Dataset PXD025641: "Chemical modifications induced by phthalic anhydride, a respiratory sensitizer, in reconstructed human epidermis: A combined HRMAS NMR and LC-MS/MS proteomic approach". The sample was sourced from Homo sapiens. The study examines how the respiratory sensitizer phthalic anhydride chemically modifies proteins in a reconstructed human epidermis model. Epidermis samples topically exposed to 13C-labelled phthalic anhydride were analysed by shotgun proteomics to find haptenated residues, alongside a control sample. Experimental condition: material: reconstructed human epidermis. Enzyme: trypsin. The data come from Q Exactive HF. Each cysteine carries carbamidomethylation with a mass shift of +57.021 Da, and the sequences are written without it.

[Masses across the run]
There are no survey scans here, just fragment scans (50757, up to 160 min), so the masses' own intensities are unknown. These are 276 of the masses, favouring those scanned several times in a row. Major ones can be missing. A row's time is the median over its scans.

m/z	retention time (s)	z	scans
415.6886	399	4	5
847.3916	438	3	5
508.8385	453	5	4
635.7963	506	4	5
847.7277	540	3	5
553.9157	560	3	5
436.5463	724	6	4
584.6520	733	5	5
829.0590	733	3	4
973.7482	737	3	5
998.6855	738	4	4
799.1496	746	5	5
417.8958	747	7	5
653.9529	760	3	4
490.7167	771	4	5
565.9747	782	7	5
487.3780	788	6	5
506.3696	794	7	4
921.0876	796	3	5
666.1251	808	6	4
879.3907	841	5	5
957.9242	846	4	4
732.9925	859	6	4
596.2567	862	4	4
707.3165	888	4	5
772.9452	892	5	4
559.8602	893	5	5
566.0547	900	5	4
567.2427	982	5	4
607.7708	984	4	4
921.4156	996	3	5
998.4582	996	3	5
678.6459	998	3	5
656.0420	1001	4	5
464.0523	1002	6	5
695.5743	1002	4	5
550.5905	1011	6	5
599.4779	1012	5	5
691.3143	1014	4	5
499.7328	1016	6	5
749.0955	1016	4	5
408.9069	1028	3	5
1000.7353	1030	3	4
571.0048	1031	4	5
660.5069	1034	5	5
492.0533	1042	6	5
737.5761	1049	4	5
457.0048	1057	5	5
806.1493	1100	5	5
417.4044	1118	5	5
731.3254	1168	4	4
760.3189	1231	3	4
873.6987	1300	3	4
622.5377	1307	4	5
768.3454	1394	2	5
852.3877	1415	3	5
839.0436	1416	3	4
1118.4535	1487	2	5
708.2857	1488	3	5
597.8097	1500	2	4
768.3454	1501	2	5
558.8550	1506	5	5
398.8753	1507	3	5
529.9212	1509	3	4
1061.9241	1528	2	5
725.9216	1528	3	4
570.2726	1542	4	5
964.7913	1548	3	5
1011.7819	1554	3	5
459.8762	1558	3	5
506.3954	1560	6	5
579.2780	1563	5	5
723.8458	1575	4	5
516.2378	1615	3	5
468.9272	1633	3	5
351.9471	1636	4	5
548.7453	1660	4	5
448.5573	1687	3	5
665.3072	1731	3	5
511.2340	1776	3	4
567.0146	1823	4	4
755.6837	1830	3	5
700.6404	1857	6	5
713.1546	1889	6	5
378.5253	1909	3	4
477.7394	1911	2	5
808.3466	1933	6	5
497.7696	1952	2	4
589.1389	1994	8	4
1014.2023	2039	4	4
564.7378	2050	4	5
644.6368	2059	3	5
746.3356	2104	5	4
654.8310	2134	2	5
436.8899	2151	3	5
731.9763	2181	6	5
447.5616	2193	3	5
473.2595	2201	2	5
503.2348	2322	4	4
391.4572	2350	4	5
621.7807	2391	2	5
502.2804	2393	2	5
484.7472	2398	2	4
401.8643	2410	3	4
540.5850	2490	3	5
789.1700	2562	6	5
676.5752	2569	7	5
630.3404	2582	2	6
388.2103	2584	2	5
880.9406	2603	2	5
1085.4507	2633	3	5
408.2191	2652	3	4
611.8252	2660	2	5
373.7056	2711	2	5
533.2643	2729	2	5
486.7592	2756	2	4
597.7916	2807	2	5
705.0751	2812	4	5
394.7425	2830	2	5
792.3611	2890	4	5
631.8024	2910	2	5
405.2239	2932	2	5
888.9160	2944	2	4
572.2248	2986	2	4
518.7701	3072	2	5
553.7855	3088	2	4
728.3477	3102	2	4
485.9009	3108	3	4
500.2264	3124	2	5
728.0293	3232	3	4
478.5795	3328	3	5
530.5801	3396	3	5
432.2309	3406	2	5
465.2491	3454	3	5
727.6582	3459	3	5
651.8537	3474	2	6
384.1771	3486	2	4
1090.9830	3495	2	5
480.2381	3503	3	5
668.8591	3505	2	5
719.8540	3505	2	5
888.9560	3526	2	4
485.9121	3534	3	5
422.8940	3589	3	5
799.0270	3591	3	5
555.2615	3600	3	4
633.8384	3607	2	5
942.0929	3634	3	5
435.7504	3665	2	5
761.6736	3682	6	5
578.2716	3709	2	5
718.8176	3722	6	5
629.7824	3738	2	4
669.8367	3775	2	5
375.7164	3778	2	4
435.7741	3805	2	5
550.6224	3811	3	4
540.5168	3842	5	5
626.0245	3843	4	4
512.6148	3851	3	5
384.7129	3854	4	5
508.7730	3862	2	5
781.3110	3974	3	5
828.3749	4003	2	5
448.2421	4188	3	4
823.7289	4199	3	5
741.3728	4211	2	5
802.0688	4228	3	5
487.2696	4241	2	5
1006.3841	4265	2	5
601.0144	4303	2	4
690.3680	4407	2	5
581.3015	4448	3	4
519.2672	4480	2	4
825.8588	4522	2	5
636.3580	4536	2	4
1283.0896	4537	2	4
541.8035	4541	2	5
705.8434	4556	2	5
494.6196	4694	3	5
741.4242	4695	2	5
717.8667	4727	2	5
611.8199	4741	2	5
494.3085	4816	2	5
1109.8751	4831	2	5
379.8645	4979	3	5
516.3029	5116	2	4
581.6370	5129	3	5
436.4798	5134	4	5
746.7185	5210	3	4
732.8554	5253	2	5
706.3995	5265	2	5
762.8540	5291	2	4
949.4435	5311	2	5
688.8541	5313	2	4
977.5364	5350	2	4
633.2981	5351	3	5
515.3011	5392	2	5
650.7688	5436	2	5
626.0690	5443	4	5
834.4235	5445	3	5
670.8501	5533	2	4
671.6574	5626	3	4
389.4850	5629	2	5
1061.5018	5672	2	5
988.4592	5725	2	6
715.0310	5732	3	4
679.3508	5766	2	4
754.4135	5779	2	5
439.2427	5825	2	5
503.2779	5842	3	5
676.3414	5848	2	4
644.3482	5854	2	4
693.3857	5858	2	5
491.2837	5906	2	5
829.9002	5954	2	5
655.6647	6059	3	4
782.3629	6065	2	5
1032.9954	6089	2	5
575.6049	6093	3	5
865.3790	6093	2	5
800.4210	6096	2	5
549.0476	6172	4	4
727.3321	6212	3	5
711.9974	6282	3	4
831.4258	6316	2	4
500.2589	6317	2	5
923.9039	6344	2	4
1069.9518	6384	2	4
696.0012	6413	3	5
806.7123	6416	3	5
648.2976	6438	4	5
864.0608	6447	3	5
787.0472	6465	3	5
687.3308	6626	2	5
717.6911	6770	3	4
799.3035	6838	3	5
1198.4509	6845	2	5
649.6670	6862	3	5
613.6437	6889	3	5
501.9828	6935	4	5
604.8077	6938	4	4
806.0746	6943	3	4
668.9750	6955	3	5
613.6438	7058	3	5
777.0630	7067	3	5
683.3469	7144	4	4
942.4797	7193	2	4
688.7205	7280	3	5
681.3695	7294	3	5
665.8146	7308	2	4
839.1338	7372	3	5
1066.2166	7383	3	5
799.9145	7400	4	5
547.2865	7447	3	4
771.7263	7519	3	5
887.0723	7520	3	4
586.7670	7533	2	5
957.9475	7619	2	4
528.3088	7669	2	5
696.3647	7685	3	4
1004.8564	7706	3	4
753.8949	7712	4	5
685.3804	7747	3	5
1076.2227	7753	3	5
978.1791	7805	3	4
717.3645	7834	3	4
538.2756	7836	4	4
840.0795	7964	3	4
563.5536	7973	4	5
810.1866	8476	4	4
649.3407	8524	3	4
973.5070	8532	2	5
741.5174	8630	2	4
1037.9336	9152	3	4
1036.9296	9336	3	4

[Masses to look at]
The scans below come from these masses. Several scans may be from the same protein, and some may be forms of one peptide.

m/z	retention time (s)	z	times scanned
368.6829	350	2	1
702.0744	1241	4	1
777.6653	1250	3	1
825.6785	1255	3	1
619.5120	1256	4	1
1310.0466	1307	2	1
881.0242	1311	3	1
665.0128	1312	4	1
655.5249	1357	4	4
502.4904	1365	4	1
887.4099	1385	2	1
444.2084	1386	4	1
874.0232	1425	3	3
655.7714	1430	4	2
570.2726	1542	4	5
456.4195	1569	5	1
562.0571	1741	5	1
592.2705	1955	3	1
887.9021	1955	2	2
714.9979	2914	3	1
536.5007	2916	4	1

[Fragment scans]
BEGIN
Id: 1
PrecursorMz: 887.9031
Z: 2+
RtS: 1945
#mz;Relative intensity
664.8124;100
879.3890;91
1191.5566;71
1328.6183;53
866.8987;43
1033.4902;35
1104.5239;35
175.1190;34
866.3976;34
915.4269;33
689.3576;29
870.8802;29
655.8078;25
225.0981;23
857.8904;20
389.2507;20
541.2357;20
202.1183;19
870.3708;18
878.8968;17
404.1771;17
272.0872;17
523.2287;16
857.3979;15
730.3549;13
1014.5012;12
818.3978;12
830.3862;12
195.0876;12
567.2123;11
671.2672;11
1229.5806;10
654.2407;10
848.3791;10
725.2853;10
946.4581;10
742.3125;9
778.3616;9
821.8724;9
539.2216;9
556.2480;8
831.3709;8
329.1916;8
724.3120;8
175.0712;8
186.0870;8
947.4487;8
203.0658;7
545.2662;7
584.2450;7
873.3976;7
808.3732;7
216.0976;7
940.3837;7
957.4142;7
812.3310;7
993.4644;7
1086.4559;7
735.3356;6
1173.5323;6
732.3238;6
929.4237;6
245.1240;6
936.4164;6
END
Ion assignments:
- 175.1190: y1 +R
- 389.2507: y3 +TI
- 689.3576: y6 +GQD
- 818.3978: y7 +E
- 946.4581: y8 +Q
- 1033.4902: y9 +S
- 1104.5239: y10 +A
- 1191.5566: y11 +S
- 1328.6183: y12 +H
- 664.8124: y12²⁺
- 830.3862: y15²⁺ +SSR[Deamidated]
- 203.0658: b2 +DS
- 584.2450: b5 +SR[Deamidated]H
- 671.2672: b6 +S
- 742.3125: b7 +A
- 1086.4559: b10 +SQE
- 929.4237: y8-NH3
- 655.8078: y12-H2O²⁺
- 778.3616: y14-NH3²⁺
- 821.8724: y15-NH3²⁺
- 272.0872: b3-H2O
- 567.2123: b5-NH3
- 654.2407: b6-NH3
- 725.2853: b7-NH3
- 940.3837: b9-NH3
- 175.0712: a2
- 556.2480: a5
- 878.8968: precursor-H2O²⁺
- 879.3890: precursor-NH3²⁺
- 186.0870: internal GQ
- 216.0976: internal SQ
- 225.0981: internal HS
- 245.1240: internal SR[Deamidated]
Best hit: DSSR[Deamidated]HSASQEGQDTIR
Certainty: 0.90

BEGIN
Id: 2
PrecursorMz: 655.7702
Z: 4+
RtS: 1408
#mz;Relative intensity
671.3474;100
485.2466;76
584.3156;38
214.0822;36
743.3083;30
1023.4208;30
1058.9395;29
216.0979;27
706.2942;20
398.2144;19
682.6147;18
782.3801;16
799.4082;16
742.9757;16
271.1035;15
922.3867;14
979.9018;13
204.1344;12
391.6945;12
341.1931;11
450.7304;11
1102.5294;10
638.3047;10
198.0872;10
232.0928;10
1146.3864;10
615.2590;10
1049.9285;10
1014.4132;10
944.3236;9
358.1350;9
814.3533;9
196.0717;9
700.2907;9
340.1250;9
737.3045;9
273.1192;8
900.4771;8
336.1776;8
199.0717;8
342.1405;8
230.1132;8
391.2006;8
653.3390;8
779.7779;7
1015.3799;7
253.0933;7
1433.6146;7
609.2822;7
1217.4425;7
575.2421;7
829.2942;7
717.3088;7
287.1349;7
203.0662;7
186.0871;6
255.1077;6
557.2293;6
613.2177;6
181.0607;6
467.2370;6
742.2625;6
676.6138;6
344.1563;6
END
Ion assignments:
- 204.1344: y2 +GK
- 341.1931: y3 +H
- 398.2144: y4 +G
- 485.2466: y5 +S
- 584.3156: y6 +V
- 671.3474: y7 +S
- 336.1776: y7²⁺
- 799.4082: y8 +Q
- 450.7304: y9²⁺ +T
- 1433.6146: y14
- 717.3088: y14²⁺
- 814.3533: y16²⁺ +GH
- 922.3867: y18²⁺ +SE
- 615.2590: y18³⁺
- 979.9018: y19²⁺ +D
- 1023.4208: y20²⁺ +S
- 682.6147: y20³⁺
- 1058.9395: y21²⁺ +A
- 706.2942: y21³⁺
- 232.0928: b3 +GSS
- 575.2421: b7
- 467.2370: y5-H2O
- 653.3390: y7-H2O
- 782.3801: y8-NH3
- 391.2006: y8-H2O²⁺
- 391.6945: y8-NH3²⁺
- 1014.4132: y20-H2O²⁺
- 1049.9285: y21-H2O²⁺
- 214.0822: b3-H2O
- 271.1035: b4-H2O
- 358.1350: b5-H2O
- 557.2293: b7-H2O
- 198.0872: internal SQ-H2O
- 203.0662: internal SD
- 216.0979: internal SQ
- 230.1132: internal TQ
- 255.1077: internal GSQ-H2O
- 273.1192: internal GSQ
- 287.1349: internal SQA
- 344.1563: internal GSQA
Best hit: GSSGSQASDSEGHSEN[Deamidated]SDTQSVSGHGK
Certainty: 0.95

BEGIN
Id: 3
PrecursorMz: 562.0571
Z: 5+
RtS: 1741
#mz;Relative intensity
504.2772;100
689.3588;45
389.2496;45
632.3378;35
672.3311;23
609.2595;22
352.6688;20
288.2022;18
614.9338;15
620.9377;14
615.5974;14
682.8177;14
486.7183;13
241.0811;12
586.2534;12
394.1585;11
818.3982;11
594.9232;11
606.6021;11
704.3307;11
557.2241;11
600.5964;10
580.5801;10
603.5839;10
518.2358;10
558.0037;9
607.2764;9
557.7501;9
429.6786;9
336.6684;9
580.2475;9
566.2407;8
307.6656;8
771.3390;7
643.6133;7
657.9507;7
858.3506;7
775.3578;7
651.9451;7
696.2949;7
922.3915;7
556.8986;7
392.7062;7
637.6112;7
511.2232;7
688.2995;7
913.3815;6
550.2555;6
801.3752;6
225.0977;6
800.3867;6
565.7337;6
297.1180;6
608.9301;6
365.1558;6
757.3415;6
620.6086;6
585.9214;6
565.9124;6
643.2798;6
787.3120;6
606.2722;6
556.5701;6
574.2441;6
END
Ion assignments:
- 288.2022: y2 +IR
- 389.2496: y3 +T
- 504.2772: y4 +D
- 632.3378: y5 +Q
- 689.3588: y6 +G
- 818.3982: y7 +E
- 574.2441: b10²⁺
- 620.6086: b17³⁺
- 307.6656: y5-H2O²⁺
- 672.3311: y6-NH3
- 336.6684: y6-NH3²⁺
- 800.3867: y7-H2O
- 801.3752: y7-NH3
- 787.3120: b7-H2O
- 394.1585: b7-H2O²⁺
- 858.3506: b8-H2O
- 429.6786: b8-H2O²⁺
- 565.7337: b10-NH3²⁺
- 225.0977: internal SH
- 566.2407: b10-NH3²⁺ isotope
- 620.9377: b17³⁺ isotope
Best hit: QGSHHEQ[Deamidated]ARDSSRHSASQEGQDTIR as its M+1 isotope
Certainty: 0.30
Other possibilities: Q[Deamidated]GSHHEQARDSSRHSASQEGQDTIR as its M+1 isotope - 0.30; QGSHHEQARDSSRHSASQ[Deamidated]EGQDTIR as its M+1 isotope - 0.20; QGSHHEQARDSSRHSASQEGQDTIR as its M+2 isotope - 0.10
The extra dalton could be deamidation or an isotope peak.

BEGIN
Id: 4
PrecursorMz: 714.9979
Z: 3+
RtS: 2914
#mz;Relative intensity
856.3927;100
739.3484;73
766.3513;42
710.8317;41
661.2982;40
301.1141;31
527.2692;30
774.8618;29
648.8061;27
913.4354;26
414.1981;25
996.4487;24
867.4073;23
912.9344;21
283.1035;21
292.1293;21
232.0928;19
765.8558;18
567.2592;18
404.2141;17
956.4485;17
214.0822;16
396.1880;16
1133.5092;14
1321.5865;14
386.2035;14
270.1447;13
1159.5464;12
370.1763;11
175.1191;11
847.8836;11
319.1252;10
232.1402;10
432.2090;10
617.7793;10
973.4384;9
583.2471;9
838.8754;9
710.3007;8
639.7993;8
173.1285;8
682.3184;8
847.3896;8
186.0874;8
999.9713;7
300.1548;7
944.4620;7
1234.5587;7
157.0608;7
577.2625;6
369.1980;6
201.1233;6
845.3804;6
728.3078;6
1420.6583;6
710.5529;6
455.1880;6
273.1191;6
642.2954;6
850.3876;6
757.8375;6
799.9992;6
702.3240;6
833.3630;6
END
Ion assignments:
- 175.1191: y1 +R
- 232.1402: y2 +G
- 369.1980: y3 +H
- 527.2692: y5 +SA
- 642.2954: y6 +D
- 739.3484: y7 +P
- 370.1763: y7²⁺
- 867.4073: y8 +Q
- 996.4487: y9 +E
- 1133.5092: y10 +H
- 567.2592: y10²⁺
- 1234.5587: y11 +T
- 617.7793: y11²⁺
- 1321.5865: y12 +S
- 661.2982: y12²⁺
- 1420.6583: y13 +V
- 710.8317: y13²⁺
- 774.8618: y14²⁺ +Q
- 856.3927: y15²⁺ +Y
- 912.9344: y16²⁺ +L
- 956.4485: y17²⁺ +S
- 999.9713: y18²⁺ +S
- 232.0928: b3 +SGS
- 319.1252: b4 +S
- 432.2090: b5 +L
- 850.3876: y8-NH3
- 702.3240: y13-NH3²⁺
- 765.8558: y14-H2O²⁺
- 766.3513: y14-NH3²⁺
- 847.3896: y15-H2O²⁺
- 847.8836: y15-NH3²⁺
- 214.0822: b3-H2O
- 301.1141: b4-H2O
- 414.1981: b5-H2O
- 577.2625: b6-H2O
- 404.2141: a5
- 173.1285: internal SL-CO
- 201.1233: internal SL
- 292.1293: internal YQ
- 455.1880: internal STHE
- 913.4354: y16²⁺ isotope
Best hit: SGSSLYQVSTHEQPDSAHGR
Certainty: 0.99

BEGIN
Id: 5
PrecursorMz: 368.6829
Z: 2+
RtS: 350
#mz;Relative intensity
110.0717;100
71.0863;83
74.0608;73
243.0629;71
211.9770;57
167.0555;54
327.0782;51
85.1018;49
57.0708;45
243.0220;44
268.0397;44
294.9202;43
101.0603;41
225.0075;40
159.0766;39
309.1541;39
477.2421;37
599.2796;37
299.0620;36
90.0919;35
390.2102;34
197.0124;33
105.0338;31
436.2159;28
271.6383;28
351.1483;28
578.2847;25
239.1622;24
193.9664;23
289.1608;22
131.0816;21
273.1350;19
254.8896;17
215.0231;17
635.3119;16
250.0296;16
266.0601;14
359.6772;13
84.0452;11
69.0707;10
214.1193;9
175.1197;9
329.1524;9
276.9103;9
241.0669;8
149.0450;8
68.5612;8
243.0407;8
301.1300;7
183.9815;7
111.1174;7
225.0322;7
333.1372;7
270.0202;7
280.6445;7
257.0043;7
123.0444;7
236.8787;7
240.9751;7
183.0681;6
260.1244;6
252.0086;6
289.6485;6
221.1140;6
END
Ion assignments:
- 175.1197: y1 +R
- 289.1608: y3 +GG
- 390.2102: y4 +T
- 477.2421: y5 +S
- 578.2847: y6 +T
- 289.6485: y6²⁺
- 635.3119: y7 +G
- 159.0766: b2 +TG
- 260.1244: b3 +T
- 280.6445: y6-H2O²⁺
- 309.1541: y7-H2O²⁺
- 74.0608: a1
- 131.0816: a2
- 359.6772: precursor-H2O²⁺
Best hit: TGTSTGGR
Certainty: 0.99

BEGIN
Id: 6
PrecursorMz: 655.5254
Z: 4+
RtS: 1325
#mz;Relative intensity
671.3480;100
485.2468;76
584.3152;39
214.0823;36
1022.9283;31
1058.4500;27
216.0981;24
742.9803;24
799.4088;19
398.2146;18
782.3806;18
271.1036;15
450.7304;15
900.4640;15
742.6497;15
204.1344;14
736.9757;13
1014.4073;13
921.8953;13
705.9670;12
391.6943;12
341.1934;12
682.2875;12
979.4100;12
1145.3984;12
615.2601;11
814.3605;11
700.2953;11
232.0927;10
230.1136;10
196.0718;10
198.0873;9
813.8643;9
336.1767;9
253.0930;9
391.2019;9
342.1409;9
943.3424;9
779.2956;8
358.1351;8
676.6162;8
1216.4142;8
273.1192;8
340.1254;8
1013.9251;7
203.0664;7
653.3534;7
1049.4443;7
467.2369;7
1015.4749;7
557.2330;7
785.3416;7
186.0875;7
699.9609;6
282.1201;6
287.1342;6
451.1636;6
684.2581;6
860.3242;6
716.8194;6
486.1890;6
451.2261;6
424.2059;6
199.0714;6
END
Compared with scan 2, the neutral mass is about 0.98 Da lighter. The peaks in common include that scan's y3, y4, y5, y6, y7, y7²⁺, y8 and y9²⁺. Shifted by that mass, divided by the ion's charge: scan 2's y14²⁺ to 716.8194, y16²⁺ to 813.8643, y18²⁺ to 921.8953, y19²⁺ to 979.4100, y20²⁺ to 1022.9283.
Ion assignments:
- 204.1344: y2 +GK
- 341.1934: y3 +H
- 398.2146: y4 +G
- 485.2468: y5 +S
- 584.3152: y6 +V
- 671.3480: y7 +S
- 336.1767: y7²⁺
- 799.4088: y8 +Q
- 450.7304: y9²⁺ +T
- 1015.4749: y10 +D
- 716.8194: y14²⁺
- 785.3416: y15²⁺ +H
- 813.8643: y16²⁺ +G
- 921.8953: y18²⁺ +SE
- 979.4100: y19²⁺ +D
- 1022.9283: y20²⁺ +S
- 682.2875: y20³⁺
- 1058.4500: y21²⁺ +A
- 705.9670: y21³⁺
- 232.0927: b3 +GSS
- 860.3242: b18²⁺
- 467.2369: y5-H2O
- 782.3806: y8-NH3
- 391.2019: y8-H2O²⁺
- 391.6943: y8-NH3²⁺
- 1013.9251: y20-H2O²⁺
- 1014.4073: y20-NH3²⁺
- 1049.4443: y21-H2O²⁺
- 214.0823: b3-H2O
- 271.1036: b4-H2O
- 358.1351: b5-H2O
- 486.1890: b6-H2O
- 557.2330: b7-H2O
- 198.0873: internal SQ-H2O
- 203.0664: internal SD
- 216.0981: internal SQ
- 230.1136: internal TQ
- 273.1192: internal GSQ
- 282.1201: internal GHS
- 287.1342: internal SQA
- 814.3605: y16²⁺ isotope
Best hit: GSSGSQASDSEGHSENSDTQSVSGHGK
Certainty: 0.99

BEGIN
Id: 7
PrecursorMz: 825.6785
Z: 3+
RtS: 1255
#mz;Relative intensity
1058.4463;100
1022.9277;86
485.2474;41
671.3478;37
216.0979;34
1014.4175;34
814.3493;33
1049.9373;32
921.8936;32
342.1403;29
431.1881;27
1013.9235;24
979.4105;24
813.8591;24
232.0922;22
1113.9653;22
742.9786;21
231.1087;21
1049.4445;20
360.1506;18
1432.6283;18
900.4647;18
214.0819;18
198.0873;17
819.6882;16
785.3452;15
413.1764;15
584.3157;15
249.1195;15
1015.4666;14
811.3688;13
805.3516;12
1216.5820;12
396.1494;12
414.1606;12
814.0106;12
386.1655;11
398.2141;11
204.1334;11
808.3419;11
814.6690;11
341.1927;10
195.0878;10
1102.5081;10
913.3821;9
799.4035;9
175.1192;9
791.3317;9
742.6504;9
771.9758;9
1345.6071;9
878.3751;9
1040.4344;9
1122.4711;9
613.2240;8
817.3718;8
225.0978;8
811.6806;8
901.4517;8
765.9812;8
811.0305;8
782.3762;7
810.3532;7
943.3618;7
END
Against scan 6, this peptide measures about 144.06 Da lighter. Shared peaks include that scan's y8, y10, y15²⁺, y16²⁺, y18²⁺, y19²⁺, y20²⁺ and y21²⁺.
Ion assignments:
- 204.1334: y2 +GK
- 341.1927: y3 +H
- 398.2141: y4 +G
- 485.2474: y5 +S
- 584.3157: y6 +V
- 671.3478: y7 +S
- 799.4035: y8 +Q
- 900.4647: y9 +T
- 1015.4666: y10 +D
- 1102.5081: y11 +S
- 1345.6071: y13 +EN
- 1432.6283: y14 +S
- 785.3452: y15²⁺ +H
- 813.8591: y16²⁺ +G
- 878.3751: y17²⁺ +E
- 921.8936: y18²⁺ +S
- 979.4105: y19²⁺ +D
- 1022.9277: y20²⁺ +S
- 1058.4463: y21²⁺ +A
- 1122.4711: y22²⁺ +Q
- 232.0922: b3 +SGS
- 360.1506: b4 +Q
- 431.1881: b5 +A
- 782.3762: y8-NH3
- 805.3516: y16-NH3²⁺
- 913.3821: y18-NH3²⁺
- 1013.9235: y20-H2O²⁺
- 1014.4175: y20-NH3²⁺
- 1049.4445: y21-H2O²⁺
- 1049.9373: y21-NH3²⁺
- 1113.9653: y22-NH3²⁺
- 214.0819: b3-H2O
- 342.1403: b4-H2O
- 413.1764: b5-H2O
- 414.1606: b5-NH3
- 195.0878: internal GH
- 198.0873: internal SQ-H2O
- 216.0979: internal SQ
- 225.0978: internal HS
Best hit: SGSQASDSEGHSENSDTQSVSGHGK
Certainty: 0.99

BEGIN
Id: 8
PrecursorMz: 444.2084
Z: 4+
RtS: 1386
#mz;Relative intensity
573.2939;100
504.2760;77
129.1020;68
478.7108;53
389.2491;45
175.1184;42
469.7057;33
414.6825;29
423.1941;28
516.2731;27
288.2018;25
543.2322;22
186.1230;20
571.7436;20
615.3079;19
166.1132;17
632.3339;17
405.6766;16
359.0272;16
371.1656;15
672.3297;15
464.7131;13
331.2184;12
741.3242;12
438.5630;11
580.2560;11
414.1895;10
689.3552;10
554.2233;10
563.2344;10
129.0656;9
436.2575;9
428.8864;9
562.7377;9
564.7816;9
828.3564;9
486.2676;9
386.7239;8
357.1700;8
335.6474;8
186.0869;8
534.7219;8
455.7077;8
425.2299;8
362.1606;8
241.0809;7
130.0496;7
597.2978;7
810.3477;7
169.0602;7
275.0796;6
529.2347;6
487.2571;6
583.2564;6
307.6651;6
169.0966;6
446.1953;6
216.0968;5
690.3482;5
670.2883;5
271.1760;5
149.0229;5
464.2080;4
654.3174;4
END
Relative to scan 1, this peptide measures about 0.99 Da lighter. Shared peaks include scan 1's y1, y3 and y6. Shifted by that mass: scan 1's b5 to 583.2564, b6 to 670.2883, b7 to 741.3242.
Ion assignments:
- 175.1184: y1 +R
- 288.2018: y2 +I
- 389.2491: y3 +T
- 504.2760: y4 +D
- 632.3339: y5 +Q
- 689.3552: y6 +G
- 446.1953: b4
- 583.2564: b5 +H
- 670.2883: b6 +S
- 335.6474: b6²⁺
- 741.3242: b7 +A
- 371.1656: b7²⁺
- 828.3564: b8 +S
- 414.6825: b8²⁺
- 478.7108: b9²⁺ +Q
- 543.2322: b10²⁺ +E
- 571.7436: b11²⁺ +G
- 271.1760: y2-NH3
- 186.1230: y3-H2O²⁺
- 486.2676: y4-H2O
- 615.3079: y5-NH3
- 307.6651: y5-H2O²⁺
- 672.3297: y6-NH3
- 362.1606: b7-H2O²⁺
- 810.3477: b8-H2O
- 405.6766: b8-H2O²⁺
- 469.7057: b9-H2O²⁺
- 534.7219: b10-NH3²⁺
- 562.7377: b11-H2O²⁺
- 563.2344: b11-NH3²⁺
- 186.0869: internal GQ
- 216.0968: internal SQ
Best hit: DSSRHSASQEGQDTIR
Certainty: 0.99

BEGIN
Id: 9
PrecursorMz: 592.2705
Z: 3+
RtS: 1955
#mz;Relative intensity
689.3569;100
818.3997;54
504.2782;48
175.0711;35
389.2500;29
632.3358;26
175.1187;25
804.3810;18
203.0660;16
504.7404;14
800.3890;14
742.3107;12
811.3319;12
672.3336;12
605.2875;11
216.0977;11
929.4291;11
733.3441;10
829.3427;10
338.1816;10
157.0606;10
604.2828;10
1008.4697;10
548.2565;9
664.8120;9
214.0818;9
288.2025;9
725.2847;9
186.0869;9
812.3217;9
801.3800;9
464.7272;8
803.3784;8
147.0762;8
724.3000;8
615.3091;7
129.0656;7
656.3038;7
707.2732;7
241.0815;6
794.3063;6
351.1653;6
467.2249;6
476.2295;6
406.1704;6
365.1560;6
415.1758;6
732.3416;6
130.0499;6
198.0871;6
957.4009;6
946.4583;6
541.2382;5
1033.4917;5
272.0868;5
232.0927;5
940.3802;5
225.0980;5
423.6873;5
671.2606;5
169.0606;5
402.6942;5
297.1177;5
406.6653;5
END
Same neutral mass as scan 1, at another charge and at about the same time. Recurring here: that scan's b7, y1, y3, y6, y7, y8, y9 and y12²⁺.
Ion assignments:
- 175.1187: y1 +R
- 288.2025: y2 +I
- 389.2500: y3 +T
- 504.2782: y4 +D
- 632.3358: y5 +Q
- 689.3569: y6 +G
- 818.3997: y7 +E
- 946.4583: y8 +Q
- 1033.4917: y9 +S
- 664.8120: y12²⁺ +HSA
- 203.0660: b2 +DS
- 742.3107: b7
- 829.3427: b8 +S
- 415.1758: b8²⁺
- 957.4009: b9 +Q
- 615.3091: y5-NH3
- 672.3336: y6-NH3
- 800.3890: y7-H2O
- 801.3800: y7-NH3
- 929.4291: y8-NH3
- 464.7272: y8-H2O²⁺
- 656.3038: y12-NH3²⁺
- 272.0868: b3-H2O
- 724.3000: b7-H2O
- 725.2847: b7-NH3
- 811.3319: b8-H2O
- 812.3217: b8-NH3
- 406.1704: b8-H2O²⁺
- 406.6653: b8-NH3²⁺
- 940.3802: b9-NH3
- 175.0711: a2
- 186.0869: internal GQ
- 198.0871: internal SQ-H2O
- 216.0977: internal SQ
- 225.0980: internal HS
Best hit: DSSR[Deamidated]HSASQEGQDTIR
Certainty: 0.90

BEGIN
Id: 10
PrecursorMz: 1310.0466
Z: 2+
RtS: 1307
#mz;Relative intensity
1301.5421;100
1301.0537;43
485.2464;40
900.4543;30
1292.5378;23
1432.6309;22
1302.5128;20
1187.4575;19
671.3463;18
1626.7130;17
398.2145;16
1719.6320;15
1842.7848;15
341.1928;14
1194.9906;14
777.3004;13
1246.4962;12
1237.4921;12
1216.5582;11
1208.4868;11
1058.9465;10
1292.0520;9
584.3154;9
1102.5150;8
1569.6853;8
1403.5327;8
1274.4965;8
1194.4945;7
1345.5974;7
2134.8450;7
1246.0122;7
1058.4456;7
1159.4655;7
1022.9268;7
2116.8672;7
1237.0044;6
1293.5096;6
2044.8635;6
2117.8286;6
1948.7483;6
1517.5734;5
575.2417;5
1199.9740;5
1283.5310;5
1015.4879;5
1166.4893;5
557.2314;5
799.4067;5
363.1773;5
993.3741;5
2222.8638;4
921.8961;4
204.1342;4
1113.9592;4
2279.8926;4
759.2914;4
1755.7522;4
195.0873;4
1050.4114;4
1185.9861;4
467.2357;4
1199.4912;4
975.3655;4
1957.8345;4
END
The same neutral mass as scan 6, at another charge and at about the same time. Recurring here: scan 6's y5, y6, y7, y8, y10, y18²⁺, y20²⁺ and y21²⁺.
Ion assignments:
- 204.1342: y2 +GK
- 341.1928: y3 +H
- 398.2145: y4 +G
- 485.2464: y5 +S
- 584.3154: y6 +V
- 671.3463: y7 +S
- 799.4067: y8 +Q
- 900.4543: y9 +T
- 1015.4879: y10 +D
- 1102.5150: y11 +S
- 1216.5582: y12 +N
- 1345.5974: y13 +E
- 1432.6309: y14 +S
- 1569.6853: y15 +H
- 1626.7130: y16 +G
- 1755.7522: y17 +E
- 1842.7848: y18 +S
- 921.8961: y18²⁺
- 2044.8635: y20 +SD
- 1022.9268: y20²⁺
- 1058.4456: y21²⁺ +A
- 1194.4945: y24²⁺ +GSQ
- 575.2417: b7
- 777.3004: b9 +SD
- 993.3741: b11 +SE
- 1187.4575: b13 +GH
- 1274.4965: b14 +S
- 1403.5327: b15 +E
- 1517.5734: b16 +N
- 759.2914: b16²⁺
- 1719.6320: b18 +SD
- 1948.7483: b20 +TQ
- 2134.8450: b22 +SV
- 1208.4868: b25²⁺ +SGH
- 467.2357: y5-H2O
- 1113.9592: y22-NH3²⁺
- 1185.9861: y24-NH3²⁺
- 557.2314: b7-H2O
- 975.3655: b11-H2O
- 2117.8286: b22-NH3
- 1199.9740: b25-NH3²⁺
- 1159.4655: a13
- 1246.4962: a14
- 1301.5421: precursor-NH3²⁺
- 195.0873: internal GH
- 1058.9465: y21²⁺ isotope
- 1194.9906: y24²⁺ isotope
Best hit: GSSGSQASDSEGHSENSDTQSVSGHGK
Certainty: 0.99

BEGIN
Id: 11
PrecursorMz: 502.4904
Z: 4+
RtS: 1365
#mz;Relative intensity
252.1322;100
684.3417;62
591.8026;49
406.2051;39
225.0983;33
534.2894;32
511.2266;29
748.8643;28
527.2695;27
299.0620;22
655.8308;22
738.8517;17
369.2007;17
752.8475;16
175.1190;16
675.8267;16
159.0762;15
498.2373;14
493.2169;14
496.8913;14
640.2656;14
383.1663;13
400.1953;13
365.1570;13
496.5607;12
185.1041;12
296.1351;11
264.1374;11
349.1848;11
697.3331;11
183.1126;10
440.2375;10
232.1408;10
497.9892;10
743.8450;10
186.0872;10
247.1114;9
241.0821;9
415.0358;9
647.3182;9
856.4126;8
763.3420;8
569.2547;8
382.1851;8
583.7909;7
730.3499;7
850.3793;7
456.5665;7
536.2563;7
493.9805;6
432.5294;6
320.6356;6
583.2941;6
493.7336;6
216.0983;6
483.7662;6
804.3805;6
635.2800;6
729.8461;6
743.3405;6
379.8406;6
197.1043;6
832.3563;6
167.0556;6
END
Ion assignments:
- 175.1190: y1 +R
- 349.1848: y3 +SS
- 406.2051: y4 +G
- 252.1322: y5²⁺ +P
- 697.3331: y7 +GH
- 483.7662: y9²⁺ +IR
- 534.2894: y10²⁺ +T
- 591.8026: y11²⁺ +D
- 655.8308: y12²⁺ +Q
- 684.3417: y13²⁺ +G
- 456.5665: y13³⁺
- 748.8643: y14²⁺ +E
- 856.4126: y16²⁺ +SQ
- 225.0983: b2 +HS
- 296.1351: b3 +A
- 383.1663: b4 +S
- 511.2266: b5 +Q
- 640.2656: b6 +E
- 320.6356: b6²⁺
- 752.8475: b14²⁺
- 583.2941: y11-NH3²⁺
- 647.3182: y12-NH3²⁺
- 675.8267: y13-NH3²⁺
- 804.3805: y15-NH3²⁺
- 365.1570: b4-H2O
- 493.2169: b5-H2O
- 247.1114: b5-H2O²⁺
- 743.8450: b14-H2O²⁺
- 197.1043: a2
- 497.9892: precursor-H2O⁴⁺
- 498.2373: precursor-NH3⁴⁺
- 159.0762: internal SA
- 186.0872: internal GQ
- 216.0983: internal SQ
- 583.7909: y11-NH3²⁺ isotope
Best hit: HSASQEGQDTIRGHPGSSR
Certainty: 0.99

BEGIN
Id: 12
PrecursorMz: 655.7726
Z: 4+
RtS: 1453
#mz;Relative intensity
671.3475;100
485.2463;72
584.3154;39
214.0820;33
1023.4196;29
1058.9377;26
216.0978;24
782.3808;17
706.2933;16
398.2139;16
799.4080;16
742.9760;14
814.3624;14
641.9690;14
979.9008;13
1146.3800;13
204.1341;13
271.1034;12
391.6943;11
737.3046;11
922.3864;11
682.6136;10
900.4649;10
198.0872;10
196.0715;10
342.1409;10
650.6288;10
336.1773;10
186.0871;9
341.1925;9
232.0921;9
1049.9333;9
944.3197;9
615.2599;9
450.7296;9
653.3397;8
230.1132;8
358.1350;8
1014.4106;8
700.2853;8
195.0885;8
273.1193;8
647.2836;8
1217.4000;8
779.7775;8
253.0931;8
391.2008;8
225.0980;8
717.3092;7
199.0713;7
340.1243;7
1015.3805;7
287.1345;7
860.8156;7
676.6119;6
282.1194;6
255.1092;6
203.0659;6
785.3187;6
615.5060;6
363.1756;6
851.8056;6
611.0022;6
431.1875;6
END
The same precursor as scan 2. The peaks in common include scan 2's y14²⁺, y18²⁺, y18³⁺, y19²⁺, y20²⁺, y20³⁺, y21²⁺ and y21³⁺.
Ion assignments:
- 204.1341: y2 +GK
- 341.1925: y3 +H
- 398.2139: y4 +G
- 485.2463: y5 +S
- 584.3154: y6 +V
- 671.3475: y7 +S
- 336.1773: y7²⁺
- 799.4080: y8 +Q
- 450.7296: y9²⁺ +T
- 717.3092: y14²⁺
- 922.3864: y18²⁺
- 615.2599: y18³⁺
- 979.9008: y19²⁺ +D
- 1023.4196: y20²⁺ +S
- 682.6136: y20³⁺
- 1058.9377: y21²⁺ +A
- 706.2933: y21³⁺
- 232.0921: b3 +GSS
- 860.8156: b18²⁺
- 653.3397: y7-H2O
- 782.3808: y8-NH3
- 391.2008: y8-H2O²⁺
- 391.6943: y8-NH3²⁺
- 1014.4106: y20-H2O²⁺
- 1049.9333: y21-H2O²⁺
- 214.0820: b3-H2O
- 271.1034: b4-H2O
- 358.1350: b5-H2O
- 851.8056: b18-H2O²⁺
- 195.0885: internal GH
- 198.0872: internal SQ-H2O
- 203.0659: internal SD
- 216.0978: internal SQ
- 225.0980: internal HS
- 230.1132: internal TQ
- 255.1092: internal GSQ-H2O
- 273.1193: internal GSQ
- 282.1194: internal GHS
- 287.1345: internal SQA
Best hit: GSSGSQASDSEGHSEN[Deamidated]SDTQSVSGHGK
Certainty: 0.90

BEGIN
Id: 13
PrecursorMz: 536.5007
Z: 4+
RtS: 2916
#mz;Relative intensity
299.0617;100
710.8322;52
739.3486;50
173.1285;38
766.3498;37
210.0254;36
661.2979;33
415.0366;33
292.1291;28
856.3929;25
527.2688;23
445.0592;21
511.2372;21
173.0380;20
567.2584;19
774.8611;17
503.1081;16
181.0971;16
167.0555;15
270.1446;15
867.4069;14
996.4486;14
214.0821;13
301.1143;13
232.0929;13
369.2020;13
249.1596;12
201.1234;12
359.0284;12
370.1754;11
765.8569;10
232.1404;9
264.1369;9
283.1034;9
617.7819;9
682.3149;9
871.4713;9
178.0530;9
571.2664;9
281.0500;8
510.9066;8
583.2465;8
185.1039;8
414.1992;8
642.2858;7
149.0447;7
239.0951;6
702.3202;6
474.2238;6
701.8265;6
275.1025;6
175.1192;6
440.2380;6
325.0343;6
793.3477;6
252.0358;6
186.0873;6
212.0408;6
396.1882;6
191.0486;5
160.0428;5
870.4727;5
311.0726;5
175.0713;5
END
The same neutral mass as scan 4, at another charge and at about the same time. The peaks in common include that scan's y8, y9, y10²⁺, y11²⁺, y12²⁺, y13²⁺, y14²⁺ and y15²⁺.
Ion assignments:
- 175.1192: y1 +R
- 232.1404: y2 +G
- 369.2020: y3 +H
- 185.1039: y3²⁺
- 440.2380: y4 +A
- 527.2688: y5 +S
- 264.1369: y5²⁺
- 739.3486: y7 +PD
- 370.1754: y7²⁺
- 867.4069: y8 +Q
- 996.4486: y9 +E
- 567.2584: y10²⁺ +H
- 617.7819: y11²⁺ +T
- 661.2979: y12²⁺ +S
- 710.8322: y13²⁺ +V
- 474.2238: y13³⁺
- 774.8611: y14²⁺ +Q
- 856.3929: y15²⁺ +Y
- 571.2664: y15³⁺
- 232.0929: b3 +SGS
- 701.8265: y13-H2O²⁺
- 702.3202: y13-NH3²⁺
- 765.8569: y14-H2O²⁺
- 766.3498: y14-NH3²⁺
- 214.0821: b3-H2O
- 301.1143: b4-H2O
- 414.1992: b5-H2O
- 173.1285: internal SL-CO
- 175.0713: internal SS
- 201.1234: internal SL
- 292.1291: internal YQ
Best hit: SGSSLYQVSTHEQPDSAHGR
Certainty: 0.99

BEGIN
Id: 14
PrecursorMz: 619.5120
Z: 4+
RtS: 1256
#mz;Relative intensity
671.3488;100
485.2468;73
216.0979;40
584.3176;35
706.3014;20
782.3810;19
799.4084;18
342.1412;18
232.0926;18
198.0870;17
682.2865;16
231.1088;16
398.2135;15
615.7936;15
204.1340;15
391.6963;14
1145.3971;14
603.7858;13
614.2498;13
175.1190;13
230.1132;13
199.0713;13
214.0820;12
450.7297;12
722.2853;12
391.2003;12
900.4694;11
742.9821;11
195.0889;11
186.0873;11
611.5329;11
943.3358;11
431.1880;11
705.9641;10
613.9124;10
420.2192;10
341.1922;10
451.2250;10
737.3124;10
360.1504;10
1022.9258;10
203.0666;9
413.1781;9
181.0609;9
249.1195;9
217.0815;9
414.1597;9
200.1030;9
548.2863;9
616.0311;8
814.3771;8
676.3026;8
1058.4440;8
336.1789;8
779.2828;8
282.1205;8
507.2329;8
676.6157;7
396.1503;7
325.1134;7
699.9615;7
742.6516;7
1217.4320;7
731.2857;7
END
The same neutral mass as scan 7, in a different charge state and at about the same time. Shared peaks include scan 7's y3, y4, y5, y6, y7, y8, y20²⁺ and y21²⁺.
Ion assignments:
- 204.1340: y2 +GK
- 341.1922: y3 +H
- 398.2135: y4 +G
- 485.2468: y5 +S
- 584.3176: y6 +V
- 671.3488: y7 +S
- 336.1789: y7²⁺
- 799.4084: y8 +Q
- 450.7297: y9²⁺ +T
- 1022.9258: y20²⁺
- 682.2865: y20³⁺
- 1058.4440: y21²⁺ +A
- 705.9641: y21³⁺
- 232.0926: b3 +SGS
- 360.1504: b4 +Q
- 431.1880: b5 +A
- 782.3810: y8-NH3
- 391.2003: y8-H2O²⁺
- 391.6963: y8-NH3²⁺
- 214.0820: b3-H2O
- 342.1412: b4-H2O
- 413.1781: b5-H2O
- 414.1597: b5-NH3
- 779.2828: b16-H2O²⁺
- 195.0889: internal GH
- 198.0870: internal SQ-H2O
- 199.0713: internal SE-H2O
- 200.1030: internal QA
- 203.0666: internal SD
- 216.0979: internal SQ
- 217.0815: internal SE
- 230.1132: internal TQ
- 282.1205: internal GHS
- 706.3014: y21³⁺ isotope
Best hit: SGSQASDSEGHSENSDTQSVSGHGK
Certainty: 0.90

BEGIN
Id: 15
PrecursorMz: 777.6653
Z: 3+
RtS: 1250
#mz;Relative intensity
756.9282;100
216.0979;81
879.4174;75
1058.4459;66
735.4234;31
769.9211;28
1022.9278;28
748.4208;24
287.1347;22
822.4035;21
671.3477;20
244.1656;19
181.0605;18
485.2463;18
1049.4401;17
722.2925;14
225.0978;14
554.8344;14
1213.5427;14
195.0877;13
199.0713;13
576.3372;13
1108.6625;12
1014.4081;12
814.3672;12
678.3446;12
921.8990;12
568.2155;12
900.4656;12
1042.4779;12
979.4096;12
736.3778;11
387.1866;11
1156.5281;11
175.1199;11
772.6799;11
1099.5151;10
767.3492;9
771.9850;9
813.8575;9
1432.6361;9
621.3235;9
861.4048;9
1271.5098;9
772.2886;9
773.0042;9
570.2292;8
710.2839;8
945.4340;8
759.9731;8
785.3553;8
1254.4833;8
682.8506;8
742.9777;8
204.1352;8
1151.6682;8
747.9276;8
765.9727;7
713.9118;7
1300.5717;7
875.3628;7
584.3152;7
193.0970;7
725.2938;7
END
Against scan 7, the neutral mass is about 144.04 Da lighter. Recurring here: scan 7's y9, y14, y15²⁺, y16²⁺, y18²⁺, y19²⁺, y20²⁺ and y21²⁺.
Ion assignments:
- 204.1352: y2 +GK
- 485.2463: y5 +SGH
- 584.3152: y6 +V
- 671.3477: y7 +S
- 900.4656: y9 +TQ
- 1432.6361: y14
- 785.3553: y15²⁺ +H
- 813.8575: y16²⁺ +G
- 921.8990: y18²⁺ +SE
- 979.4096: y19²⁺ +D
- 1022.9278: y20²⁺ +S
- 1058.4459: y21²⁺ +A
- 216.0979: b2 +SQ
- 287.1347: b3 +A
- 1014.4081: y20-NH3²⁺
- 1049.4401: y21-H2O²⁺
- 199.0713: b2-NH3
- 771.9850: precursor-NH3³⁺
Best hit: SQASDSEGHSENSDTQSVSGHGK
Certainty: 0.99

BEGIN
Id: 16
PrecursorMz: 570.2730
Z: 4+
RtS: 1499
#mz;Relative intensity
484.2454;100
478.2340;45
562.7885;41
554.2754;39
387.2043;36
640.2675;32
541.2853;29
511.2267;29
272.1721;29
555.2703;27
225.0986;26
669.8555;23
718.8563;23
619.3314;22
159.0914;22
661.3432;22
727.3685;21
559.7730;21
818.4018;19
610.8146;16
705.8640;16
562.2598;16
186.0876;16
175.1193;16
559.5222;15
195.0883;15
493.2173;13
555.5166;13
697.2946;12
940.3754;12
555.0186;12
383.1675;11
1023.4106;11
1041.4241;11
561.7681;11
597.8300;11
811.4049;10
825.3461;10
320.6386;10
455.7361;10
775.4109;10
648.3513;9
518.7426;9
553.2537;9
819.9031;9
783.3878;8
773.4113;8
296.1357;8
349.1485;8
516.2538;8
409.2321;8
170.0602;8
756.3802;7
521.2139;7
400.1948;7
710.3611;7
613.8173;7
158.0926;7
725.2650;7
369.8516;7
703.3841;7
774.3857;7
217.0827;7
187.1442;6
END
Relative to scan 11, the neutral mass is about 271.13 Da heavier. Recurring here: that scan's b2, b3, b4, b5, b6, b6²⁺ and y1. Moved by the same mass, divided by the ion's charge: scan 11's y10²⁺ to 669.8555 (y13²⁺ here), y11²⁺ to 727.3685 (y14²⁺ here), y13²⁺ to 819.9031 (y16²⁺ here).
Ion assignments:
- 175.1193: y1 +R
- 619.3314: y6
- 773.4113: y8 +PG
- 387.2043: y8²⁺
- 455.7361: y9²⁺ +H
- 484.2454: y10²⁺ +G
- 562.7885: y11²⁺ +R[Deamidated]
- 669.8555: y13²⁺ +TI
- 727.3685: y14²⁺ +D
- 819.9031: y16²⁺ +GQ
- 225.0986: b2 +HS
- 296.1357: b3 +A
- 383.1675: b4 +S
- 511.2267: b5 +Q
- 640.2675: b6 +E
- 320.6386: b6²⁺
- 697.2946: b7 +G
- 349.1485: b7²⁺
- 825.3461: b8 +Q
- 940.3754: b9 +D
- 1041.4241: b10 +T
- 521.2139: b10²⁺
- 158.0926: y1-NH3
- 756.3802: y8-NH3
- 554.2754: y11-NH3²⁺
- 610.8146: y12-NH3²⁺
- 661.3432: y13-NH3²⁺
- 718.8563: y14-NH3²⁺
- 493.2173: b5-H2O
- 1023.4106: b10-H2O
- 186.0876: internal GQ
- 195.0883: internal GH
- 217.0827: internal DT
Best hit: HSASQEGQDTIR[Deamidated]GHPGSSRGGR
Certainty: 0.90

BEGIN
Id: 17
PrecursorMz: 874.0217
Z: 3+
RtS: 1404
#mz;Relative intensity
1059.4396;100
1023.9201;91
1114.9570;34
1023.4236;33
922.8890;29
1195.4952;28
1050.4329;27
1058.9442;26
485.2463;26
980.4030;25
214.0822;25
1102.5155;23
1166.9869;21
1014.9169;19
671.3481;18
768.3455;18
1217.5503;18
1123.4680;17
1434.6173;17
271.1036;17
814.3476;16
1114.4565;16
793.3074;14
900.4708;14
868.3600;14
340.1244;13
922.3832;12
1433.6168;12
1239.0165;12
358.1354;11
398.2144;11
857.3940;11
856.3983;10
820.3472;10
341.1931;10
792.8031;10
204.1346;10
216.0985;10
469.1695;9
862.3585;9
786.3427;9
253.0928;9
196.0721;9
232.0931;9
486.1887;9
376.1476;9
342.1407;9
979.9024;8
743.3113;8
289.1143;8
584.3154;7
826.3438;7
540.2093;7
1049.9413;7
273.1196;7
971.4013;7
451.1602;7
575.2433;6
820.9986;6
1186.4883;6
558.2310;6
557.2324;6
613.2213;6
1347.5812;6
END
Same neutral mass as scan 2, at another charge and at about the same time. Recurring here: scan 2's y6, y7, y14, y16²⁺, y18²⁺, y19²⁺, y20²⁺ and y21²⁺.
Ion assignments:
- 204.1346: y2 +GK
- 341.1931: y3 +H
- 398.2144: y4 +G
- 485.2463: y5 +S
- 584.3154: y6 +V
- 671.3481: y7 +S
- 1102.5155: y11
- 1217.5503: y12 +N[Deamidated]
- 1433.6168: y14 +SE
- 814.3476: y16²⁺ +GH
- 922.3832: y18²⁺ +SE
- 979.9024: y19²⁺ +D
- 1023.4236: y20²⁺ +S
- 1058.9442: y21²⁺ +A
- 232.0931: b3 +GSS
- 289.1143: b4 +G
- 376.1476: b5 +S
- 575.2433: b7 +QA
- 1014.9169: y20-NH3²⁺
- 1049.9413: y21-H2O²⁺
- 1050.4329: y21-NH3²⁺
- 1114.4565: y22-NH3²⁺
- 1186.4883: y24-NH3²⁺
- 214.0822: b3-H2O
- 271.1036: b4-H2O
- 358.1354: b5-H2O
- 486.1887: b6-H2O
- 557.2324: b7-H2O
- 868.3600: precursor-NH3³⁺
- 216.0985: internal SQ
- 273.1196: internal GSQ
- 469.1695: internal HSEN[Deamidated]
- 1114.9570: y22-NH3²⁺ isotope
- 1434.6173: y14 isotope
Best hit: GSSGSQASDSEGHSEN[Deamidated]SDTQSVSGHGK
Certainty: 0.98

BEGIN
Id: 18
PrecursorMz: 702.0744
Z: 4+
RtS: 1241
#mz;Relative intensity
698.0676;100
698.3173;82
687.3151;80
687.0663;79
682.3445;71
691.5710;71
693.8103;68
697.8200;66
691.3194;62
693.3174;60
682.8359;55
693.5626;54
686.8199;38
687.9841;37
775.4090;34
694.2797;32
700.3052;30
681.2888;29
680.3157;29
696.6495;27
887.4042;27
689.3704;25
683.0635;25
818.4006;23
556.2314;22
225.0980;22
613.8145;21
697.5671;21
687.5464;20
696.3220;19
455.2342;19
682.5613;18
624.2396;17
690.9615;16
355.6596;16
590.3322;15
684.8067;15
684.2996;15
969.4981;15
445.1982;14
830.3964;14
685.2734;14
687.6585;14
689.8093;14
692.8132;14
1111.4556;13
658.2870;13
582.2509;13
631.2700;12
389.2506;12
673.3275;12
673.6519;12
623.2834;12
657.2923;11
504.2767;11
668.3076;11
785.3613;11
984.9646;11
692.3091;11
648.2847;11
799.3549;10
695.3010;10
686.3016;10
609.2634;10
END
Ion assignments:
- 389.2506: y3 +TIR
- 504.2767: y4 +D
- 818.4006: y7 +EGQ
- 887.4042: y16²⁺
- 697.5671: precursor-NH3⁴⁺
- 697.8200: precursor-NH3⁴⁺ isotope
- 698.0676: precursor-NH3⁴⁺ 2nd isotope
- 698.3173: precursor-NH3⁴⁺ 3rd isotope
Best hit: QGSHHEQARDSSRHSASQEGQDTIR as its M+1 isotope
Certainty: 0.50
Other possibilities: anything else - 0.50

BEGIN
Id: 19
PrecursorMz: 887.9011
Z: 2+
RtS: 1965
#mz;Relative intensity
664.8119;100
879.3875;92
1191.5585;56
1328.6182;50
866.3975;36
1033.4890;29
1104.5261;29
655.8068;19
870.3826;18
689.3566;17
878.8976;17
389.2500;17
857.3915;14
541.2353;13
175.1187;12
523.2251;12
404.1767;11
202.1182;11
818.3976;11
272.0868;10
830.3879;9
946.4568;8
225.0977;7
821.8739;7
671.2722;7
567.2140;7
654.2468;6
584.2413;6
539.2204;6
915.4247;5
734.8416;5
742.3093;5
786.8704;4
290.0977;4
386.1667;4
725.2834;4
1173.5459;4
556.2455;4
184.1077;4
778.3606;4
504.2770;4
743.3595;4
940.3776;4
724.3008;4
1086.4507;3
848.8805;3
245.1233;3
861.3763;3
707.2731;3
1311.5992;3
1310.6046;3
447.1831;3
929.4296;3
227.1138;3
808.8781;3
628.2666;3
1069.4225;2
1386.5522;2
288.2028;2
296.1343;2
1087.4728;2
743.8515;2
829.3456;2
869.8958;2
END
The same neutral mass as scan 9, in a different charge state and at about the same time. Recurring here: that scan's y2, y3, y4, y6, y7, y8, y9 and y12²⁺.
Ion assignments:
- 175.1187: y1 +R
- 288.2028: y2 +I
- 389.2500: y3 +T
- 504.2770: y4 +D
- 689.3566: y6 +GQ
- 818.3976: y7 +E
- 946.4568: y8 +Q
- 1033.4890: y9 +S
- 1104.5261: y10 +A
- 1191.5585: y11 +S
- 1328.6182: y12 +H
- 664.8119: y12²⁺
- 743.3595: y13²⁺ +R[Deamidated]
- 786.8704: y14²⁺ +S
- 830.3879: y15²⁺ +S
- 290.0977: b3 +DSS
- 447.1831: b4 +R[Deamidated]
- 584.2413: b5 +H
- 671.2722: b6 +S
- 742.3093: b7 +A
- 829.3456: b8 +S
- 1086.4507: b10 +QE
- 1386.5522: b13 +GQD
- 929.4296: y8-NH3
- 1173.5459: y11-H2O
- 1310.6046: y12-H2O
- 1311.5992: y12-NH3
- 655.8068: y12-H2O²⁺
- 734.8416: y13-NH3²⁺
- 778.3606: y14-NH3²⁺
- 821.8739: y15-NH3²⁺
- 272.0868: b3-H2O
- 567.2140: b5-NH3
- 654.2468: b6-NH3
- 724.3008: b7-H2O
- 725.2834: b7-NH3
- 940.3776: b9-NH3
- 1069.4225: b10-NH3
- 556.2455: a5
- 878.8976: precursor-H2O²⁺
- 879.3875: precursor-NH3²⁺
- 225.0977: internal HS
- 227.1138: internal SR[Deamidated]-H2O
- 245.1233: internal SR[Deamidated]
- 296.1343: internal HSA
Best hit: DSSR[Deamidated]HSASQEGQDTIR
Certainty: 0.90

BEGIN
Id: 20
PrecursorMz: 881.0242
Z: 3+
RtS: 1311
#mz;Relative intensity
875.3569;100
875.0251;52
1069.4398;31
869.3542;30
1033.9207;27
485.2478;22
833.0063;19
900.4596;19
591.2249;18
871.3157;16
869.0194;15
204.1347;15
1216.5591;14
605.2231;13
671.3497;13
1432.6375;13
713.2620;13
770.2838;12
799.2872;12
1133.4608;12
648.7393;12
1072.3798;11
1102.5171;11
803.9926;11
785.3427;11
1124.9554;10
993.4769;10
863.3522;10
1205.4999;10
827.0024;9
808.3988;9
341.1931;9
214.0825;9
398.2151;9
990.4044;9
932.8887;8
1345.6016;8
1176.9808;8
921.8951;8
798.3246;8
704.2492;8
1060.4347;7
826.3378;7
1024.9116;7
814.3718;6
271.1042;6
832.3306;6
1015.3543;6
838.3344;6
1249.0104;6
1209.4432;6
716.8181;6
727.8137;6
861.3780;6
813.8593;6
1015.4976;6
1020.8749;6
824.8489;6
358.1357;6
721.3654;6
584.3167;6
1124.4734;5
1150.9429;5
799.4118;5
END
Compared with scan 10, this peptide measures about 21.97 Da heavier. Shared peaks include scan 10's y7, y8, y9, y11, y12, y13, y14 and y18²⁺. Shifted by that mass, divided by the ion's charge: scan 10's b9 to 799.2872, b11 to 1015.3543, b13 to 1209.4432, b16²⁺ to 770.2838, y20²⁺ to 1033.9207.
Ion assignments:
- 204.1347: y2 +GK
- 341.1931: y3 +H
- 398.2151: y4 +G
- 485.2478: y5 +S
- 584.3167: y6 +V
- 671.3497: y7 +S
- 799.4118: y8 +Q
- 900.4596: y9 +T
- 1102.5171: y11 +SD
- 1216.5591: y12 +N
- 1345.6016: y13 +E
- 1432.6375: y14 +S
- 716.8181: y14²⁺
- 785.3427: y15²⁺ +H
- 813.8593: y16²⁺ +G
- 921.8951: y18²⁺ +SE
- 990.4044: y19²⁺ +D[Cation:Na]
- 1033.9207: y20²⁺ +S
- 1069.4398: y21²⁺ +A
- 1133.4608: y22²⁺ +Q
- 1176.9808: y23²⁺ +S
- 1205.4999: y24²⁺ +G
- 1249.0104: y25²⁺ +S
- 833.0063: y25³⁺
- 799.2872: b9
- 1015.3543: b11 +SE
- 1072.3798: b12 +G
- 1209.4432: b13 +H
- 605.2231: b13²⁺
- 648.7393: b14²⁺ +S
- 713.2620: b15²⁺ +E
- 770.2838: b16²⁺ +N
- 871.3157: b18²⁺ +SD
- 1150.9429: b24²⁺
- 1024.9116: y20-H2O²⁺
- 1060.4347: y21-H2O²⁺
- 1124.4734: y22-H2O²⁺
- 1124.9554: y22-NH3²⁺
- 214.0825: b3-H2O
- 271.1042: b4-H2O
- 358.1357: b5-H2O
- 704.2492: b15-H2O²⁺
- 1020.8749: b21-NH3²⁺
- 875.0251: precursor-H2O³⁺
- 875.3569: precursor-NH3³⁺
Best hit: GSSGSQASDSEGHSENSDTQSVSGHGK and a sodium ion in place of a proton (+21.982 Da), position not fixed by the fragments
Certainty: 0.90

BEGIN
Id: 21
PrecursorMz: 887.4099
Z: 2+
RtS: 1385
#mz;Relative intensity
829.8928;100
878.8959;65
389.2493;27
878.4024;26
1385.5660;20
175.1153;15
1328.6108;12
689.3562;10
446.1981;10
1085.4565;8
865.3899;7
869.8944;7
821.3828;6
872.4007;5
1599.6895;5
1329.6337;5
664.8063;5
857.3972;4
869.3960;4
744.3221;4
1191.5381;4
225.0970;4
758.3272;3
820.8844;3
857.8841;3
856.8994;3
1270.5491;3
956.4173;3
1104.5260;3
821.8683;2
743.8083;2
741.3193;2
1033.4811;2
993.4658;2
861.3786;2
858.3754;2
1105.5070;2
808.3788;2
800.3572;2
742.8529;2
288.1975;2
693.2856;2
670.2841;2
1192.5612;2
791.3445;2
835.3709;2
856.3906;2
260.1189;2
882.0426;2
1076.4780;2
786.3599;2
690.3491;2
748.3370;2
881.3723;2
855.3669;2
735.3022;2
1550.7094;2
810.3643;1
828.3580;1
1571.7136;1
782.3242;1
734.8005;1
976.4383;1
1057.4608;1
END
The same neutral mass as scan 8, in a different charge state and at about the same time. Recurring here: that scan's b4, b6, b7, b8, y2, y3 and y6.
Ion assignments:
- 288.1975: y2 +IR
- 389.2493: y3 +T
- 689.3562: y6 +GQD
- 1033.4811: y9 +SQE
- 1104.5260: y10 +A
- 1191.5381: y11 +S
- 1328.6108: y12 +H
- 664.8063: y12²⁺
- 742.8529: y13²⁺ +R
- 829.8928: y15²⁺ +SS
- 446.1981: b4
- 670.2841: b6 +HS
- 741.3193: b7 +A
- 828.3580: b8 +S
- 956.4173: b9 +Q
- 1085.4565: b10 +E
- 1270.5491: b12 +GQ
- 1385.5660: b13 +D
- 693.2856: b13²⁺
- 743.8083: b14²⁺ +T
- 1599.6895: b15 +I
- 800.3572: b15²⁺
- 820.8844: y15-H2O²⁺
- 821.3828: y15-NH3²⁺
- 734.8005: b14-H2O²⁺
- 735.3022: b14-NH3²⁺
- 791.3445: b15-H2O²⁺
- 1057.4608: a10
- 878.4024: precursor-H2O²⁺
- 878.8959: precursor-NH3²⁺
- 225.0970: internal HS
Best hit: DSSRHSASQEGQDTIR
Certainty: 0.99

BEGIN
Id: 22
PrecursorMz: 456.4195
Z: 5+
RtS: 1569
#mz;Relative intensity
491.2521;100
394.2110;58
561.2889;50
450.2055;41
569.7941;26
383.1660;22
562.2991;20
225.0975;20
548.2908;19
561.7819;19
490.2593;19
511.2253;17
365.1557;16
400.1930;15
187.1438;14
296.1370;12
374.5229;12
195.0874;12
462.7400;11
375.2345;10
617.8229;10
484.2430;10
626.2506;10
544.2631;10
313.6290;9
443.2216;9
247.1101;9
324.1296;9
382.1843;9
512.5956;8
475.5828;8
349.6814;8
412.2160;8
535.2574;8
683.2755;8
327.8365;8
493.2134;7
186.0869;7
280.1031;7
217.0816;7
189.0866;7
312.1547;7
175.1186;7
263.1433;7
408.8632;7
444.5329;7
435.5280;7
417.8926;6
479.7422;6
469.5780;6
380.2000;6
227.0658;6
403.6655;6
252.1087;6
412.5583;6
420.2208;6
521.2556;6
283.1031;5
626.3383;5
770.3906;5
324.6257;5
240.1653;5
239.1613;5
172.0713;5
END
The same neutral mass as scan 16, at another charge. A modification may sit on another residue here, which would move the fragments between the two sites. The peaks in common include scan 16's b2, b3, b4, b5, y1 and y10²⁺.
Ion assignments:
- 175.1186: y1 +R
- 484.2430: y10²⁺
- 562.2991: y11²⁺ +R
- 225.0975: b2 +HS
- 296.1370: b3 +A
- 383.1660: b4 +S
- 511.2253: b5 +Q
- 365.1557: b4-H2O
- 493.2134: b5-H2O
- 247.1101: b5-H2O²⁺
Best hit: HSASQEGQ[Deamidated]DTIRGHPGSSRGGR
Certainty: 0.65
Other possibilities: HSASQEGQDTIRGHPGSSRGGR as its M+1 isotope - 0.20; anything else - 0.15
The extra dalton could be deamidation or an isotope peak.

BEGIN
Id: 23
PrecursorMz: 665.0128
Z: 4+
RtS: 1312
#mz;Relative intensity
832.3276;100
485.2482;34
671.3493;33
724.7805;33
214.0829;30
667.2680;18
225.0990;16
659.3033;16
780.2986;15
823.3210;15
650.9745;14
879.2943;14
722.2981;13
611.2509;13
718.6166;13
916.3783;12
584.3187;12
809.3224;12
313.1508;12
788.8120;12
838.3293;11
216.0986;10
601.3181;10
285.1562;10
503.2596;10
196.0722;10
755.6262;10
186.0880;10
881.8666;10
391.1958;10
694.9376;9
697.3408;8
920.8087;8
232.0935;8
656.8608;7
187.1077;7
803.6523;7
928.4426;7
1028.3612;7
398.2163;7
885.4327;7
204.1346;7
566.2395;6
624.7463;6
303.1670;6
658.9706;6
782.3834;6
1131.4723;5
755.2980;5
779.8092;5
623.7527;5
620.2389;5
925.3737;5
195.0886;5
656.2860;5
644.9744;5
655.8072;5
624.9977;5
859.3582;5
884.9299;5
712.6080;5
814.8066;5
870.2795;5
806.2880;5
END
Ion assignments:
- 204.1346: y2 +GK
- 398.2163: y4 +GH
- 485.2482: y5 +S
- 584.3187: y6 +V
- 671.3493: y7 +S
- 694.9376: y20³⁺
- 718.6166: y21³⁺ +A
- 809.3224: y24³⁺ +GSQ
- 838.3293: y25³⁺ +S
- 232.0935: b3 +GSS
- 879.2943: b18²⁺
- 187.1077: y2-NH3
- 782.3834: y8-NH3
- 214.0829: b3-H2O
- 920.8087: b19-H2O²⁺
- 1028.3612: b21-H2O²⁺
Best hit: GSSGSQASDSEGHSENSDTQSVSGHGK, carrying a calcium ion in place of two protons (+37.947 Da) at an undetermined site
Certainty: 0.40
Other possibilities: anything else - 0.60

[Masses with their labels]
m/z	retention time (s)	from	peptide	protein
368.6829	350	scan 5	TGTSTGGR	FLG
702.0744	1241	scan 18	QGSHHEQARDSSRHSASQEGQDTIR as its M+1 isotope (only a guess)	FLG, if the peptide is right
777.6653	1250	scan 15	SQASDSEGHSENSDTQSVSGHGK	FLG
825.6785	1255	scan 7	SGSQASDSEGHSENSDTQSVSGHGK	FLG
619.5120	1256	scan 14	SGSQASDSEGHSENSDTQSVSGHGK	FLG
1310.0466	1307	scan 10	GSSGSQASDSEGHSENSDTQSVSGHGK	FLG
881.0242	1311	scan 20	GSSGSQASDSEGHSENSDTQSVSGHGK, carrying a sodium ion in place of a proton (+21.982 Da) at an undetermined site	FLG
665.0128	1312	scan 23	GSSGSQASDSEGHSENSDTQSVSGHGK + a calcium ion in place of two protons (+37.947 Da) (site open) (only a guess)	FLG, if the peptide is right
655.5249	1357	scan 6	GSSGSQASDSEGHSENSDTQSVSGHGK	FLG
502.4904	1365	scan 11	HSASQEGQDTIRGHPGSSR	FLG
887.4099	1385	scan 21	DSSRHSASQEGQDTIR	FLG
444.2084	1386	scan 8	DSSRHSASQEGQDTIR	FLG
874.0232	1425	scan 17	GSSGSQASDSEGHSEN[Deamidated]SDTQSVSGHGK	FLG
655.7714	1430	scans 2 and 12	GSSGSQASDSEGHSEN[Deamidated]SDTQSVSGHGK	FLG
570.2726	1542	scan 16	HSASQEGQDTIR[Deamidated]GHPGSSRGGR	FLG
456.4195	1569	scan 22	HSASQEGQ[Deamidated]DTIRGHPGSSRGGR (uncertain)	FLG
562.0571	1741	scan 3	QGSHHEQ[Deamidated]ARDSSRHSASQEGQDTIR as its M+1 isotope (uncertain)	FLG
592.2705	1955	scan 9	DSSR[Deamidated]HSASQEGQDTIR	FLG
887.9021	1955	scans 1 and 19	DSSR[Deamidated]HSASQEGQDTIR	FLG
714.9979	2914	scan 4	SGSSLYQVSTHEQPDSAHGR	FLG
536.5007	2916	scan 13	SGSSLYQVSTHEQPDSAHGR	FLG

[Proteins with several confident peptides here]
- Scans 1, 2, 3, 4, 5, 6, 7, 8, 9, 10, 11, 12, 13, 14, 15, 16, 17, 19, 20, 21 and 22: 9 peptides of Filaggrin (FLG, P20930). These scans cover residues 416-442 and 465-527 of its 4061 residues. Scans 18 and 23 may belong here too.